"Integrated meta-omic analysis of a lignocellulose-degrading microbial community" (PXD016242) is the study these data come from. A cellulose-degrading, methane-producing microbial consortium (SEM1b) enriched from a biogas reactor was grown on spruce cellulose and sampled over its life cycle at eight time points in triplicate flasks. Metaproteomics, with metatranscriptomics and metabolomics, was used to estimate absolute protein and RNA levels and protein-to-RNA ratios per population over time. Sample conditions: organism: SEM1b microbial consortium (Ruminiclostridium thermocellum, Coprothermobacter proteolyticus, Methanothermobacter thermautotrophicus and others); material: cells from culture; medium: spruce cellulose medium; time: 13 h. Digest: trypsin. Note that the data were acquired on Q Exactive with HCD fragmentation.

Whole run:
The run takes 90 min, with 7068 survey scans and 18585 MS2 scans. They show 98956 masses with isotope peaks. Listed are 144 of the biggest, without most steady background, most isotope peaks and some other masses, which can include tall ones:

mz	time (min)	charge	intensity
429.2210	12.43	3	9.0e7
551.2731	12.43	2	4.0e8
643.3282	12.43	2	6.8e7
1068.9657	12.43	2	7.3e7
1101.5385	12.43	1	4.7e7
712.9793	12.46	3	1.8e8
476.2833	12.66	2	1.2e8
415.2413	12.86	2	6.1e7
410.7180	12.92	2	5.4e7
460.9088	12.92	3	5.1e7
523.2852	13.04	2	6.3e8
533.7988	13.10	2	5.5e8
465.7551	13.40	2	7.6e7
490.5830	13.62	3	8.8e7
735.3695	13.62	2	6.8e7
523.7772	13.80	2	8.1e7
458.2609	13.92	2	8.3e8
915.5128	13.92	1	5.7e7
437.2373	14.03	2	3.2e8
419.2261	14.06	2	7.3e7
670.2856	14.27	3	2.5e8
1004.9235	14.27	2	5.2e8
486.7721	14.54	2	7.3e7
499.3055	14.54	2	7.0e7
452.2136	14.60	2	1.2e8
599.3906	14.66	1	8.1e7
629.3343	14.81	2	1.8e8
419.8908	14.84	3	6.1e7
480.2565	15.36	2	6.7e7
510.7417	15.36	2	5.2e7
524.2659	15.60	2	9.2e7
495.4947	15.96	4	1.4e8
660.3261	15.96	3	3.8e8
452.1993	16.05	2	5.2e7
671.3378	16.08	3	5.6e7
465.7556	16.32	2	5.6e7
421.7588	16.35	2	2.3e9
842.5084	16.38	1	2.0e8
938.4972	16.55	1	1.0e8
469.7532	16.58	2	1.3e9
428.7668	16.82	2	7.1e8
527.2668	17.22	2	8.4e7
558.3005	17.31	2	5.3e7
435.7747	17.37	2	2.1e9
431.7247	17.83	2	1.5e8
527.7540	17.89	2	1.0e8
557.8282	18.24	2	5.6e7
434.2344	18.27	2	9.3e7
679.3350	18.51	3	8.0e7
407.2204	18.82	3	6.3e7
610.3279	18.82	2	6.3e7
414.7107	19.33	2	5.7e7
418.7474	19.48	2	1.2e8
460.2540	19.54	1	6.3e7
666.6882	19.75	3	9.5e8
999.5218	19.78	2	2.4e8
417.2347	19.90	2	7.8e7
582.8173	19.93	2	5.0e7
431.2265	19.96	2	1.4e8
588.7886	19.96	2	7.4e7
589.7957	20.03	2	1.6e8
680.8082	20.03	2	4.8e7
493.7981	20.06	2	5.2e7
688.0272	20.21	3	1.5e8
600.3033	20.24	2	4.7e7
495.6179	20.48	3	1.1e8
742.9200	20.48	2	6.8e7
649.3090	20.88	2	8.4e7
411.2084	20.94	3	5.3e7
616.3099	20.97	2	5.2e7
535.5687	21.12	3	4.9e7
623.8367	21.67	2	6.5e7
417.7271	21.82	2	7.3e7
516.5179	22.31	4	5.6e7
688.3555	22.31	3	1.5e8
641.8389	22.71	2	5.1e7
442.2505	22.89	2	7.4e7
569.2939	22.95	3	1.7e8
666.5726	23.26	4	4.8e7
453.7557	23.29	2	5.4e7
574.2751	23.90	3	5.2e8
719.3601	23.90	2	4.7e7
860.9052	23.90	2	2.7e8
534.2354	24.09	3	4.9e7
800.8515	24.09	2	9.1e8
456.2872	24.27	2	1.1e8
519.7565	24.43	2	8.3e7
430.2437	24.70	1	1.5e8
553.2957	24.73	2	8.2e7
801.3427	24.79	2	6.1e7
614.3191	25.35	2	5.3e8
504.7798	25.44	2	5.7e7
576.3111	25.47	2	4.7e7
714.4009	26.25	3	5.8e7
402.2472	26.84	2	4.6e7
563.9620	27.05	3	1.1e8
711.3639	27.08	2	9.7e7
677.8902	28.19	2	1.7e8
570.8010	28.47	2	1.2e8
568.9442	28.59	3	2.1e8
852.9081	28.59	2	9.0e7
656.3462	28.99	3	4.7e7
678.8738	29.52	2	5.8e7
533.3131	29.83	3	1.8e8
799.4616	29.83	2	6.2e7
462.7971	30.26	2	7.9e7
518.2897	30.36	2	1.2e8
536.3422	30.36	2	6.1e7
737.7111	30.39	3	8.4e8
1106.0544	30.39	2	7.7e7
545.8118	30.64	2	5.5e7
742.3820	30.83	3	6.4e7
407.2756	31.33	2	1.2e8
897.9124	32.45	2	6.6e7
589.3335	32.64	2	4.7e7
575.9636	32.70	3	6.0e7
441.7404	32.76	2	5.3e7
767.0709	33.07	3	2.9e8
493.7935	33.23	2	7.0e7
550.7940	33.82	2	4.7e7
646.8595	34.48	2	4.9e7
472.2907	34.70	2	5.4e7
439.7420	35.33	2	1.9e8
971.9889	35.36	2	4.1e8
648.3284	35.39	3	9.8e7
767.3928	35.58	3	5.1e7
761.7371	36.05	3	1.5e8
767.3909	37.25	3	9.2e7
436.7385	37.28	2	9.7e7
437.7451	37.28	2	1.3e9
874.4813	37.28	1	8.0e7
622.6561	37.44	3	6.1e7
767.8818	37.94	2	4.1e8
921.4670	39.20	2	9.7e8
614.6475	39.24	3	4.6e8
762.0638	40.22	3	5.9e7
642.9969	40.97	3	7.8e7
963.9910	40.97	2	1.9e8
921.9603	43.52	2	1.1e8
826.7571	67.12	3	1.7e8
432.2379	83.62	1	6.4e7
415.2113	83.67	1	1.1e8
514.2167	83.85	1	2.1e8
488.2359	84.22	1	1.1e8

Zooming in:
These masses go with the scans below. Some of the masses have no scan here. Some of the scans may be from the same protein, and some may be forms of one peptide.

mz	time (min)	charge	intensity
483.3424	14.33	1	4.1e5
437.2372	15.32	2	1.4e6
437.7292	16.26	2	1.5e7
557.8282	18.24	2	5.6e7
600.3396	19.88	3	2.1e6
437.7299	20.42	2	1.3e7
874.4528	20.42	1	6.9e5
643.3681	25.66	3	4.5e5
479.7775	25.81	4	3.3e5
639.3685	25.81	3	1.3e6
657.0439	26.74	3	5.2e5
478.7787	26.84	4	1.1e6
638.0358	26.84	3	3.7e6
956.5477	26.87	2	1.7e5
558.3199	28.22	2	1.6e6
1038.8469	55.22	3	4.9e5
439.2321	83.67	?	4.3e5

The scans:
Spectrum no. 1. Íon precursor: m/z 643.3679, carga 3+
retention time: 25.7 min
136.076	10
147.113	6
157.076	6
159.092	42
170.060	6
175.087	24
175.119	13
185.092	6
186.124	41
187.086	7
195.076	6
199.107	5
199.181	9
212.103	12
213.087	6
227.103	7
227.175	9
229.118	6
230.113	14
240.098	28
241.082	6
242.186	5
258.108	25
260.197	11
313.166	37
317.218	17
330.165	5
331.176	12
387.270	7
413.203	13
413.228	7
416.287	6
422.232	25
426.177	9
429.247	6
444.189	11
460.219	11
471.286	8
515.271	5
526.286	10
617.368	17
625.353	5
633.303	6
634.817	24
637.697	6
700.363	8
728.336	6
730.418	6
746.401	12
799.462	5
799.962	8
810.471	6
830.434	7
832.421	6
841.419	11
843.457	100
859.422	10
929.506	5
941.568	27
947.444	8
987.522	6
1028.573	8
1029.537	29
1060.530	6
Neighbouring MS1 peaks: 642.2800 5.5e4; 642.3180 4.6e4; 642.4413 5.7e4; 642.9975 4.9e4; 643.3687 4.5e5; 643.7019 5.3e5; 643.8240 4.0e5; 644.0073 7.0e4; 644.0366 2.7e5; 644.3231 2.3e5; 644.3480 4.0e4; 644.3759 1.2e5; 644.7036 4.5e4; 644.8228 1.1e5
Assignment: W(ox)KEGGATLKPSIDLVGKI
Confidence: 0.40
Other contenders: none in contention
Annotation: 260.197 = y(2); 317.218 = y(3); 416.287 = y(4); 941.568 = y(9); 471.286 = y(9)²⁺; 799.462 = y(16)²⁺; 331.176 = b(2); 460.219 = b(3); 987.522 = b(9); 700.363 = b(13)²⁺; 242.186 = y(2)-H2O; 313.166 = b(2)-H2O; 728.336 = b(7)-H2O; 841.419 = b(8)-H2O; 175.087 = a(1); 212.103 = int(GAT-H2O); 230.113 = int(GAT); 413.203 = int(PSID); 526.286 = int(PSIDL); 625.353 = int(PSIDLV); 159.092 = immonium W; 799.962 = y(16)²⁺+i

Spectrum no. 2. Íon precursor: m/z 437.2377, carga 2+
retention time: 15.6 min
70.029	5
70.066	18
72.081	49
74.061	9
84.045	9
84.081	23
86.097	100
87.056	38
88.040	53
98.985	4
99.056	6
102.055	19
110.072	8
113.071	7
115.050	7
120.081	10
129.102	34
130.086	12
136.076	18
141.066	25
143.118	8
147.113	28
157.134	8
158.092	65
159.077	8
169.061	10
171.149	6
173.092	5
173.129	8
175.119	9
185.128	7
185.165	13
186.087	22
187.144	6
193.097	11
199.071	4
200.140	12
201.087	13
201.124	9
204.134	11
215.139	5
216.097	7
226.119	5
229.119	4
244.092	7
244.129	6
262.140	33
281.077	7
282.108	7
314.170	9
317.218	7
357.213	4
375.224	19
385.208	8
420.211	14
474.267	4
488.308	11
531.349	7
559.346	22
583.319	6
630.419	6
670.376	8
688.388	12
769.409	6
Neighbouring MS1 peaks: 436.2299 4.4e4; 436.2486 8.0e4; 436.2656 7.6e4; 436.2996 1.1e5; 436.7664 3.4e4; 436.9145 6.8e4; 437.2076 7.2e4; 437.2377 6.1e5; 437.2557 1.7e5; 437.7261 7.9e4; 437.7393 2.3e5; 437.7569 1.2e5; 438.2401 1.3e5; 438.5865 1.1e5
Assignment: NAEALIDK
Confidence: 0.99
Other contenders: none in contention
Annotation: 147.113 = y(1); 262.140 = y(2); 375.224 = y(3); 488.308 = y(4); 559.346 = y(5); 688.388 = y(6); 186.087 = b(2); 129.102 = y(1)-H2O; 130.086 = y(1)-NH3; 244.129 = y(2)-H2O; 357.213 = y(3)-H2O; 670.376 = y(6)-H2O; 169.061 = b(2)-NH3; 87.056 = a(1); 158.092 = a(2); 157.134 = int(AL-CO); 173.092 = int(AE-CO); 185.128 = int(AL); 201.087 = int(AE); 201.124 = int(ID-CO); 229.119 = int(ID); 314.170 = int(EAL); 385.208 = int(AEAL); 84.045 = immonium E-H2O; 84.081 = immonium K-NH3; 86.097 = immonium L/I; 88.040 = immonium D; 102.055 = immonium E

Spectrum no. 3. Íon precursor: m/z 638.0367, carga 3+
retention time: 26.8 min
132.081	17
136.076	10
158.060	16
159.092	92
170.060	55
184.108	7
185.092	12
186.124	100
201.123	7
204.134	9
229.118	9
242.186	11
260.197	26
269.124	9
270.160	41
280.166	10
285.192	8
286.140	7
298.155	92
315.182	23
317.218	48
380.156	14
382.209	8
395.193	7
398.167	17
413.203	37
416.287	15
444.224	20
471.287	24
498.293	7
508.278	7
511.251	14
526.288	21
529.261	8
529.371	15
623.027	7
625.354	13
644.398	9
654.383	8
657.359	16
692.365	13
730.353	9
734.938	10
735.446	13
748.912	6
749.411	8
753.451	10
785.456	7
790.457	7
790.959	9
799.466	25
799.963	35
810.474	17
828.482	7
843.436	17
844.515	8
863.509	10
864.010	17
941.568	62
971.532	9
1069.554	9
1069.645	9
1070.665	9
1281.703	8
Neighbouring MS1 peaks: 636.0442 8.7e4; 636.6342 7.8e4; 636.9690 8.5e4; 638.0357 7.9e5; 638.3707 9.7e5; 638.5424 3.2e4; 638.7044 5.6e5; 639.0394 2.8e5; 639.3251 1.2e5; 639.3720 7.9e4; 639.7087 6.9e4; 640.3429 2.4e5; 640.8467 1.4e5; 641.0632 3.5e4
Assignment: WKEGGATLKPSIDLVGKI
Confidence: 0.99
Other contenders: none in contention
Annotation: 260.197 = y(2); 317.218 = y(3); 416.287 = y(4); 529.371 = y(5); 644.398 = y(6); 844.515 = y(8); 941.568 = y(9); 471.287 = y(9)²⁺; 734.938 = y(15)²⁺; 799.466 = y(16)²⁺; 863.509 = y(17)²⁺; 315.182 = b(2); 444.224 = b(3); 730.353 = b(7); 843.436 = b(8); 971.532 = b(9); 692.365 = b(13)²⁺; 748.912 = b(14)²⁺; 242.186 = y(2)-H2O; 790.457 = y(16)-H2O²⁺; 298.155 = b(2)-NH3; 185.092 = int(PS); 186.124 = int(GK); 201.123 = int(SI); 229.118 = int(ID); 285.192 = int(VGK); 413.203 = int(PSID); 526.288 = int(PSIDL); 625.354 = int(PSIDLV); 159.092 = immonium W; 735.446 = y(15)²⁺+i; 749.411 = b(14)²⁺+i; 790.959 = y(16)-H2O²⁺+i; 799.963 = y(16)²⁺+i; 864.010 = y(17)²⁺+i

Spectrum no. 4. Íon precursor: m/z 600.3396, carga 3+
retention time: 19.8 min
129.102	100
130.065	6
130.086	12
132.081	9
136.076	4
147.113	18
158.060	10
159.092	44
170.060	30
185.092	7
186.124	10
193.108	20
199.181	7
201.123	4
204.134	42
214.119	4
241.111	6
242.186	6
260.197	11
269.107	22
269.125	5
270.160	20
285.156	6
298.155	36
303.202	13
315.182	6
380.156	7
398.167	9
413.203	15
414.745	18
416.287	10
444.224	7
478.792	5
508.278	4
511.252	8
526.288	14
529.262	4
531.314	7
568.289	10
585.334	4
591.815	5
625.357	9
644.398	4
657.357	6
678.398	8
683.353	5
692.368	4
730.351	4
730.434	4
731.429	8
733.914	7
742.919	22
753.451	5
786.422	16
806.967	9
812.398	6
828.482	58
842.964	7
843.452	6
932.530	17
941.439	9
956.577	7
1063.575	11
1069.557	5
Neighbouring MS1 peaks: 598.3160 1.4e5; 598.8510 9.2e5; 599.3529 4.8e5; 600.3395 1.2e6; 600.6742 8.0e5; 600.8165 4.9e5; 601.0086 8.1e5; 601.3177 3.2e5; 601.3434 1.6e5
Compared with scan 3, the neutral mass is about 113.09 Da lighter. Recurring here: scan 3's b(2), b(3), b(7) and b(13)²⁺. Moved by the same mass: scan 3's y(4) to 303.202 (y(3) here), y(5) to 416.287 (y(4) here), y(6) to 531.314 (y(5) here), y(8) to 731.429 (y(7) here), y(9) to 828.482 (y(8) here).
Assignment: WKEGGATLKPSIDLVGK
Confidence: 0.99
Other contenders: none in contention
Annotation: 147.113 = y(1); 204.134 = y(2); 303.202 = y(3); 416.287 = y(4); 531.314 = y(5); 644.398 = y(6); 731.429 = y(7); 828.482 = y(8); 414.745 = y(8)²⁺; 956.577 = y(9); 478.792 = y(9)²⁺; 678.398 = y(14)²⁺; 742.919 = y(15)²⁺; 806.967 = y(16)²⁺; 315.182 = b(2); 444.224 = b(3); 730.351 = b(7); 692.368 = b(13)²⁺; 129.102 = y(1)-H2O; 130.086 = y(1)-NH3; 186.124 = y(2)-H2O; 733.914 = y(15)-H2O²⁺; 298.155 = b(2)-NH3; 185.092 = int(PS); 201.123 = int(SI); 242.186 = int(LK); 413.203 = int(PSID); 526.288 = int(PSIDL); 625.357 = int(PSIDLV); 159.092 = immonium W

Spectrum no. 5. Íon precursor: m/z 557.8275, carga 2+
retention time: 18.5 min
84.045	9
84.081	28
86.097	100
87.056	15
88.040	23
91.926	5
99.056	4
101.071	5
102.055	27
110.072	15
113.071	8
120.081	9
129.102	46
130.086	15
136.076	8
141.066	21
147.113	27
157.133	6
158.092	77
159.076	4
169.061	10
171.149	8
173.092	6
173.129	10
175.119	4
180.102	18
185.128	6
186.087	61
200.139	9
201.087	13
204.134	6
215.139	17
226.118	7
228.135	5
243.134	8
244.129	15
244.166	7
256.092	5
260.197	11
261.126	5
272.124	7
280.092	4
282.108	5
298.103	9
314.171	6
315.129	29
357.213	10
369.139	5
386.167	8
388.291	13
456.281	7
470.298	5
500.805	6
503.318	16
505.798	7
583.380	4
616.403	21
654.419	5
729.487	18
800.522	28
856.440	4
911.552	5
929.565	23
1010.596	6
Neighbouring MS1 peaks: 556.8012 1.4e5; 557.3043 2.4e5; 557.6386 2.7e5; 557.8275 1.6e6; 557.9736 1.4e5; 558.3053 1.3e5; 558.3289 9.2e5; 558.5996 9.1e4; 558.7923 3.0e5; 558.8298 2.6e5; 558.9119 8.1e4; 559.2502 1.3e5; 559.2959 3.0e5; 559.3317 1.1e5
Compared with scan 2, this peptide measures about 241.18 Da heavier. Shared peaks include that scan's b(2) and y(1). Shifted by that mass: that scan's y(2) to 503.318 (y(4) here), y(3) to 616.403 (y(5) here), y(4) to 729.487 (y(6) here), y(5) to 800.522 (y(7) here), y(6) to 929.565 (y(8) here).
Assignment: NAEALIDKIK
Confidence: 0.99
Other contenders: none in contention
Annotation: 147.113 = y(1); 260.197 = y(2); 388.291 = y(3); 503.318 = y(4); 616.403 = y(5); 729.487 = y(6); 800.522 = y(7); 929.565 = y(8); 500.805 = y(9)²⁺; 186.087 = b(2); 315.129 = b(3); 386.167 = b(4); 129.102 = y(1)-H2O; 130.086 = y(1)-NH3; 911.552 = y(8)-H2O; 456.281 = y(8)-H2O²⁺; 169.061 = b(2)-NH3; 298.103 = b(3)-NH3; 369.139 = b(4)-NH3; 87.056 = a(1); 158.092 = a(2); 157.133 = int(AL-CO); 173.092 = int(AE-CO); 185.128 = int(AL); 201.087 = int(AE); 244.129 = int(DK); 272.124 = int(AEA); 314.171 = int(EAL); 357.213 = int(IDK); 470.298 = int(LIDK); 84.045 = immonium E-H2O; 84.081 = immonium K-NH3; 86.097 = immonium L/I; 88.040 = immonium D; 102.055 = immonium E

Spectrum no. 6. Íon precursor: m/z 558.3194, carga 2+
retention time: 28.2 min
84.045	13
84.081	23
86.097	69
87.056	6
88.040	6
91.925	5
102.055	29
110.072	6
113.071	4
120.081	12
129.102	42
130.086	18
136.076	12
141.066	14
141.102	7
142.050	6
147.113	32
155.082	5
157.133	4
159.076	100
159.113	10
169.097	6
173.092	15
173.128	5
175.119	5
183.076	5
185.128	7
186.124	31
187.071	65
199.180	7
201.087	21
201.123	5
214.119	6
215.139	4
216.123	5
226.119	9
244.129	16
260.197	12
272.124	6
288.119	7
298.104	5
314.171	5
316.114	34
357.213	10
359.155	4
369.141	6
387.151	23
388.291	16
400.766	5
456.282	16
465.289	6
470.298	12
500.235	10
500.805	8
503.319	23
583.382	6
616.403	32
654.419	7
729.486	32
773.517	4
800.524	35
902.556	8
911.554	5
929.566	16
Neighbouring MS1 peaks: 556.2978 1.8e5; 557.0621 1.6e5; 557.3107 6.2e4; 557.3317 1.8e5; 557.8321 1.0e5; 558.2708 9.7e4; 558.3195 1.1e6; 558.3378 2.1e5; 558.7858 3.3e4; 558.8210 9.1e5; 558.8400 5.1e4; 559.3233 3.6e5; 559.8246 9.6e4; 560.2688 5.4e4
Relative to scan 5, the neutral mass is about 0.98 Da heavier. The peaks in common include scan 5's y(2), y(3), y(4), y(5), y(6), y(7), y(8) and y(9)²⁺. Shifted by that mass: scan 5's b(2) to 187.071, b(3) to 316.114, b(4) to 387.151.
Assignment: N(deam)AEALIDKIK
Confidence: 0.99
Other contenders: none in contention
Annotation: 147.113 = y(1); 260.197 = y(2); 388.291 = y(3); 503.319 = y(4); 616.403 = y(5); 729.486 = y(6); 800.524 = y(7); 400.766 = y(7)²⁺; 929.566 = y(8); 465.289 = y(8)²⁺; 500.805 = y(9)²⁺; 187.071 = b(2); 316.114 = b(3); 387.151 = b(4); 500.235 = b(5); 129.102 = y(1)-H2O; 130.086 = y(1)-NH3; 911.554 = y(8)-H2O; 456.282 = y(8)-H2O²⁺; 298.104 = b(3)-H2O; 369.141 = b(4)-H2O; 88.040 = a(1); 159.076 = a(2); 288.119 = a(3); 359.155 = a(4); 157.133 = int(AL-CO); 173.092 = int(AE-CO); 183.076 = int(AE-H2O); 185.128 = int(AL); 201.087 = int(AE); 244.129 = int(DK); 272.124 = int(AEA); 314.171 = int(EAL); 357.213 = int(IDK); 470.298 = int(LIDK); 84.045 = immonium E-H2O; 84.081 = immonium K-NH3; 86.097 = immonium L/I; 102.055 = immonium E

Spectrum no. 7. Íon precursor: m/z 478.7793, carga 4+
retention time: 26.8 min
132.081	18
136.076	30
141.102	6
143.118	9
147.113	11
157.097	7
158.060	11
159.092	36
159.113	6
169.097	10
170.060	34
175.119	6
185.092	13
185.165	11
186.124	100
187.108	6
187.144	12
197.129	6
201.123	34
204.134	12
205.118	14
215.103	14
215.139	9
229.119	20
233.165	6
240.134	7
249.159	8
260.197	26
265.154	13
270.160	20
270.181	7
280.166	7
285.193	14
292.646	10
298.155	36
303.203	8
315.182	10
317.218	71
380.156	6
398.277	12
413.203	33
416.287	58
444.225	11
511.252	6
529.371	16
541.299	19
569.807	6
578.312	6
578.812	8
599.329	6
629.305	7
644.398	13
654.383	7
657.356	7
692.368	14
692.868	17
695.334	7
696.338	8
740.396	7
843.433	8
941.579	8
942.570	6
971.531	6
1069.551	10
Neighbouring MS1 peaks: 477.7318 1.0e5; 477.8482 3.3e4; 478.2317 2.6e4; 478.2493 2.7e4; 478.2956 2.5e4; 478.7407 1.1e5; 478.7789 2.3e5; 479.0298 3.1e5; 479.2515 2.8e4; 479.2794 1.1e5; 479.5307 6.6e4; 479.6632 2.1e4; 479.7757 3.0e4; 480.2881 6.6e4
The same neutral mass as scan 3, in a different charge state and at about the same time. Shared peaks include that scan's b(8), b(9), b(13)²⁺, y(2), y(3), y(4), y(5) and y(6).
Assignment: WKEGGATLKPSIDLVGKI
Confidence: 0.99
Other contenders: none in contention
Annotation: 260.197 = y(2); 317.218 = y(3); 159.113 = y(3)²⁺; 416.287 = y(4); 529.371 = y(5); 644.398 = y(6); 315.182 = b(2); 444.225 = b(3); 629.305 = b(6); 843.433 = b(8); 971.531 = b(9); 578.312 = b(11)²⁺; 692.368 = b(13)²⁺; 398.277 = y(4)-H2O; 298.155 = b(2)-NH3; 740.396 = b(14)-NH3²⁺; 270.181 = int(LVG); 285.193 = int(VGK); 413.203 = int(PSID); 159.092 = immonium W; 578.812 = b(11)²⁺+i; 692.868 = b(13)²⁺+i

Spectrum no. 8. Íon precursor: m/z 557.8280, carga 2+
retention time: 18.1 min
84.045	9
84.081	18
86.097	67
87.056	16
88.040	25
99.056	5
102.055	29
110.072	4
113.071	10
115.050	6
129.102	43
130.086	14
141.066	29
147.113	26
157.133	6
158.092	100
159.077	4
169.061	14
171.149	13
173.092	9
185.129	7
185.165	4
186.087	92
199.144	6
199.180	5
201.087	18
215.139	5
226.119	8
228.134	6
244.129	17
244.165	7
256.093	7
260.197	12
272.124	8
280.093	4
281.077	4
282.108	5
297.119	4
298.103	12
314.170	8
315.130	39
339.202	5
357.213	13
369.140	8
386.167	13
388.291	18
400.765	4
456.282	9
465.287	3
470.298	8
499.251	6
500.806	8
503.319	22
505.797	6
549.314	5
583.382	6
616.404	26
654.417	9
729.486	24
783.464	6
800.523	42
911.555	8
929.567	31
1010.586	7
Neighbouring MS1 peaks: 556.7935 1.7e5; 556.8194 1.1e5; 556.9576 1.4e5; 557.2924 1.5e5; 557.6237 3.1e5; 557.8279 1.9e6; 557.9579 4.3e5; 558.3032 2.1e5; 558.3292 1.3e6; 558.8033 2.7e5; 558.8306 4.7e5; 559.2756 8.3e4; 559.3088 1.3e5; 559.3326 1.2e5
Same precursor as scan 5 and at about the same time. Recurring here: scan 5's y(2), y(3), y(4), y(5), y(6), y(7), y(8) and y(9)²⁺.
Assignment: NAEALIDKIK
Confidence: 0.99
Other contenders: none in contention
Annotation: 147.113 = y(1); 260.197 = y(2); 388.291 = y(3); 503.319 = y(4); 616.404 = y(5); 729.486 = y(6); 800.523 = y(7); 400.765 = y(7)²⁺; 929.567 = y(8); 465.287 = y(8)²⁺; 500.806 = y(9)²⁺; 186.087 = b(2); 315.130 = b(3); 386.167 = b(4); 499.251 = b(5); 129.102 = y(1)-H2O; 130.086 = y(1)-NH3; 911.555 = y(8)-H2O; 456.282 = y(8)-H2O²⁺; 169.061 = b(2)-NH3; 297.119 = b(3)-H2O; 298.103 = b(3)-NH3; 369.140 = b(4)-NH3; 87.056 = a(1); 158.092 = a(2); 549.314 = p-NH3²⁺; 157.133 = int(AL-CO); 173.092 = int(AE-CO); 185.129 = int(AL); 201.087 = int(AE); 244.129 = int(DK); 272.124 = int(AEA); 314.170 = int(EAL); 357.213 = int(IDK); 470.298 = int(LIDK); 84.045 = immonium E-H2O; 84.081 = immonium K-NH3; 86.097 = immonium L/I; 88.040 = immonium D; 102.055 = immonium E

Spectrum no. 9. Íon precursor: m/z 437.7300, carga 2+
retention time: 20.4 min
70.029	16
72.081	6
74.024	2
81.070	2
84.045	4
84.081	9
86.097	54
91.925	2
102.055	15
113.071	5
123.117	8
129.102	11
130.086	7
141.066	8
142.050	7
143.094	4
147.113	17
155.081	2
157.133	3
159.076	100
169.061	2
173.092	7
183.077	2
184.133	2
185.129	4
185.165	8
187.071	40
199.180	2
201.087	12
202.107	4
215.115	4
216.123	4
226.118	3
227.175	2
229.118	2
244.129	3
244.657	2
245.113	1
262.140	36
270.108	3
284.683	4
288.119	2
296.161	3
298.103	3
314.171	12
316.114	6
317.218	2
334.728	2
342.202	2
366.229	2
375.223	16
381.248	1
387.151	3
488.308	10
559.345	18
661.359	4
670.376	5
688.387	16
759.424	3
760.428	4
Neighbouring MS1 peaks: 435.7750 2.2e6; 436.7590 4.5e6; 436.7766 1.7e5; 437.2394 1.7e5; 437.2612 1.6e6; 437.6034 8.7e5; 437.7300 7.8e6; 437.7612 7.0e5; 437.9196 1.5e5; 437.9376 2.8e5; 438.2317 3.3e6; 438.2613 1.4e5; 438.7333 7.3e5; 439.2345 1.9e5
Relative to scan 2, the neutral mass is about 0.98 Da heavier. Shared peaks include that scan's y(1), y(2), y(3), y(4), y(5) and y(6). Moved by the same mass: that scan's b(2) to 187.071.
Assignment: N(deam)AEALIDK
Confidence: 0.99
Other contenders: none in contention
Annotation: 147.113 = y(1); 262.140 = y(2); 375.223 = y(3); 488.308 = y(4); 244.657 = y(4)²⁺; 559.345 = y(5); 688.387 = y(6); 759.424 = y(7); 187.071 = b(2); 316.114 = b(3); 387.151 = b(4); 129.102 = y(1)-H2O; 130.086 = y(1)-NH3; 244.129 = y(2)-H2O; 245.113 = y(2)-NH3; 670.376 = y(6)-H2O; 169.061 = b(2)-H2O; 298.103 = b(3)-H2O; 159.076 = a(2); 288.119 = a(3); 157.133 = int(AL-CO); 173.092 = int(AE-CO); 183.077 = int(AE-H2O); 185.129 = int(AL); 199.180 = int(LI-CO); 201.087 = int(AE); 227.175 = int(LI); 229.118 = int(ID); 296.161 = int(EAL-H2O); 314.171 = int(EAL); 342.202 = int(LID); 84.045 = immonium E-H2O; 84.081 = immonium K-NH3; 86.097 = immonium L/I; 102.055 = immonium E

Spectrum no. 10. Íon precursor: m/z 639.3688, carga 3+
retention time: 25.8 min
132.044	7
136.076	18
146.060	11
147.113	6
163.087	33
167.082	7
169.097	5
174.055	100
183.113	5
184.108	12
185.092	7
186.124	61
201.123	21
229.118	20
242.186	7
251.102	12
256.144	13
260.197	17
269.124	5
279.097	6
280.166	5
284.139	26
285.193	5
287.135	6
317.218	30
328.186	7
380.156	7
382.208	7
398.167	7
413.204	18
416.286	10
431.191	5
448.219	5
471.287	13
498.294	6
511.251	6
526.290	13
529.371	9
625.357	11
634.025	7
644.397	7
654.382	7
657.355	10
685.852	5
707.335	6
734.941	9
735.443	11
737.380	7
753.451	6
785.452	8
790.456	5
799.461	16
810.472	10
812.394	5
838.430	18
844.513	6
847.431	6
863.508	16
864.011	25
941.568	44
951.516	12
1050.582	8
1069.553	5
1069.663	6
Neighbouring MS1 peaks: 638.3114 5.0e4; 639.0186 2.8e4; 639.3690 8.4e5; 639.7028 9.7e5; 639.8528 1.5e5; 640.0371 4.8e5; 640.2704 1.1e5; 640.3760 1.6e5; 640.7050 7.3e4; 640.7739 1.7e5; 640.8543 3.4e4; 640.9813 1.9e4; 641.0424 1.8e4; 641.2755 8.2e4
Against scan 3, the neutral mass is about 4.00 Da heavier. The peaks in common include that scan's y(5), y(6), y(8), y(9), y(9)²⁺, y(15)²⁺, y(16)²⁺ and y(17)²⁺. Shifted by that mass: that scan's b(3) to 448.219, b(8) to 847.431.
Assignment: W(kyn)KEGGATLKPSIDLVGKI
Confidence: 0.90
Other contenders: none in contention
Annotation: 260.197 = y(2); 317.218 = y(3); 416.286 = y(4); 529.371 = y(5); 644.397 = y(6); 844.513 = y(8); 941.568 = y(9); 471.287 = y(9)²⁺; 1069.663 = y(10); 734.941 = y(15)²⁺; 799.461 = y(16)²⁺; 863.508 = y(17)²⁺; 448.219 = b(3); 847.431 = b(8); 242.186 = y(2)-H2O; 790.456 = y(16)-H2O²⁺; 431.191 = b(3)-NH3; 685.852 = b(13)-NH3²⁺; 163.087 = a(1); 285.193 = int(VGK); 287.135 = int(GGAT); 328.186 = int(DLV); 413.204 = int(PSID); 526.290 = int(PSIDL); 625.357 = int(PSIDLV); 735.443 = y(15)²⁺+i; 864.011 = y(17)²⁺+i

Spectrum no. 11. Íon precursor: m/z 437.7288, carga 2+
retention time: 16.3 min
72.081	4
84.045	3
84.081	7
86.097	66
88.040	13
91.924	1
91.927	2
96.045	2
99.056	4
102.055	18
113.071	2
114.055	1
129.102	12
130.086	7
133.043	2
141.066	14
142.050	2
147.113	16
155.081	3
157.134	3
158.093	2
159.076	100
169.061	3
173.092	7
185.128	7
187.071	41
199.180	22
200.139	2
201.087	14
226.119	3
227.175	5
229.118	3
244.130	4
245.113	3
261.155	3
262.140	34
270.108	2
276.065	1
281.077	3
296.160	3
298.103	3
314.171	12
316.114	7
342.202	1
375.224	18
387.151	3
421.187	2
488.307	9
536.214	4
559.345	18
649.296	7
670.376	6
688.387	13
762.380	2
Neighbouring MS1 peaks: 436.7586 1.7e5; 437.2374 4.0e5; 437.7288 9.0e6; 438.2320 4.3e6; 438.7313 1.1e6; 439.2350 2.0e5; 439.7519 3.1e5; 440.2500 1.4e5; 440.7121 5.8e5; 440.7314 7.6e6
The same precursor as scan 9, but 4 min earlier. Recurring here: scan 9's b(3), b(4), y(1), y(2), y(3), y(4), y(5) and y(6).
Assignment: N(deam)AEALIDK
Confidence: 0.99
Other contenders: none in contention
Annotation: 147.113 = y(1); 262.140 = y(2); 375.224 = y(3); 488.307 = y(4); 559.345 = y(5); 688.387 = y(6); 187.071 = b(2); 316.114 = b(3); 387.151 = b(4); 129.102 = y(1)-H2O; 130.086 = y(1)-NH3; 244.130 = y(2)-H2O; 245.113 = y(2)-NH3; 670.376 = y(6)-H2O; 169.061 = b(2)-H2O; 298.103 = b(3)-H2O; 88.040 = a(1); 159.076 = a(2); 157.134 = int(AL-CO); 173.092 = int(AE-CO); 185.128 = int(AL); 199.180 = int(LI-CO); 201.087 = int(AE); 227.175 = int(LI); 229.118 = int(ID); 296.160 = int(EAL-H2O); 314.171 = int(EAL); 342.202 = int(LID); 84.045 = immonium E-H2O; 84.081 = immonium K-NH3; 86.097 = immonium L/I; 102.055 = immonium E

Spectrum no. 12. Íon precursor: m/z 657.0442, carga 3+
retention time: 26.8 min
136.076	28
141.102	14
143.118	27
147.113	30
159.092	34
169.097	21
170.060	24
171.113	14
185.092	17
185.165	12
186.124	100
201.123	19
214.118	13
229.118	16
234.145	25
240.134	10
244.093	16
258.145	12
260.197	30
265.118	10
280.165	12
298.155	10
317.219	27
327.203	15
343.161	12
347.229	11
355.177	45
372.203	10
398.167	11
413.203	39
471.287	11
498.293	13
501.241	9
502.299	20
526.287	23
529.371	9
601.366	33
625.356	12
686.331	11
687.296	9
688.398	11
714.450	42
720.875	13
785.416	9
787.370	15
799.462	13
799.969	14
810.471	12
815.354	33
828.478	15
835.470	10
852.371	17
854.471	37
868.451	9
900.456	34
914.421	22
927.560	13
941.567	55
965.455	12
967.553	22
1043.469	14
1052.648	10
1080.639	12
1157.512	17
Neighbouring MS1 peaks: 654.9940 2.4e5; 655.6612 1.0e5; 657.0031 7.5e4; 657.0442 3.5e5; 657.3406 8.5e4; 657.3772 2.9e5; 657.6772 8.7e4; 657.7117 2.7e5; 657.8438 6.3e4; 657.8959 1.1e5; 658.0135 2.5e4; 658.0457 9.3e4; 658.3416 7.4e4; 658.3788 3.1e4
Against scan 3, this peptide measures about 57.02 Da heavier. Shared peaks include scan 3's y(2), y(3), y(5), y(9), y(9)²⁺ and y(16)²⁺. Shifted by that mass, divided by the ion's charge: that scan's b(2) to 372.203, b(3) to 501.241, b(7) to 787.370, b(8) to 900.456, b(13)²⁺ to 720.875.
Assignment: WK(cam)EGGATLKPSIDLVGKI
Confidence: 0.75
Other contenders: none in contention
Annotation: 260.197 = y(2); 317.219 = y(3); 529.371 = y(5); 941.567 = y(9); 471.287 = y(9)²⁺; 799.462 = y(16)²⁺; 372.203 = b(2); 501.241 = b(3); 686.331 = b(6); 787.370 = b(7); 900.456 = b(8); 720.875 = b(13)²⁺; 355.177 = b(2)-NH3; 244.093 = int(EGG); 413.203 = int(PSID); 526.287 = int(PSIDL); 625.356 = int(PSIDLV); 159.092 = immonium W; 799.969 = y(16)²⁺+i

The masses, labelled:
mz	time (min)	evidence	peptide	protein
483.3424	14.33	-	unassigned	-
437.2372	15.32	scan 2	NAEALIDK	Alkyl hydroperoxide reductase C (A3DGV4)
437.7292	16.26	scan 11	N(deam)AEALIDK	Alkyl hydroperoxide reductase C (A3DGV4)
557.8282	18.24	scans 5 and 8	NAEALIDKIK	Alkyl hydroperoxide reductase C (A3DGV4)
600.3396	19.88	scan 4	WKEGGATLKPSIDLVGK	Alkyl hydroperoxide reductase C (A3DGV4)
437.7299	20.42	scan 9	N(deam)AEALIDK	Alkyl hydroperoxide reductase C (A3DGV4)
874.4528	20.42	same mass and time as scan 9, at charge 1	N(deam)AEALIDK	Alkyl hydroperoxide reductase C (A3DGV4)
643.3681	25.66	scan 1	W(ox)KEGGATLKPSIDLVGKI (only a guess)	Alkyl hydroperoxide reductase C (A3DGV4), if the peptide is right
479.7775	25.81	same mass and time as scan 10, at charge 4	W(kyn)KEGGATLKPSIDLVGKI	Alkyl hydroperoxide reductase C (A3DGV4)
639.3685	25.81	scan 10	W(kyn)KEGGATLKPSIDLVGKI	Alkyl hydroperoxide reductase C (A3DGV4)
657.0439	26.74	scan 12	WK(cam)EGGATLKPSIDLVGKI (uncertain)	Alkyl hydroperoxide reductase C (A3DGV4), if the peptide is right
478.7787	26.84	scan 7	WKEGGATLKPSIDLVGKI	Alkyl hydroperoxide reductase C (A3DGV4)
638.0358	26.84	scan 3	WKEGGATLKPSIDLVGKI	Alkyl hydroperoxide reductase C (A3DGV4)
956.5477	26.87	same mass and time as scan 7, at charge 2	WKEGGATLKPSIDLVGKI	Alkyl hydroperoxide reductase C (A3DGV4)
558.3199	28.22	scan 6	N(deam)AEALIDKIK	Alkyl hydroperoxide reductase C (A3DGV4)
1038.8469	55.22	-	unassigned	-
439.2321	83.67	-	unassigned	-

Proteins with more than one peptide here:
- Scans 2, 3, 4, 5, 6, 7, 8, 9, 10 and 11: 4 peptides of Alkyl hydroperoxide reductase C (Cthe_1965, A3DGV4, Acetivibrio thermocellus). These scans cover residues 144-153 and 170-187 of its 187 residues. Scans 1 and 12 may belong here too.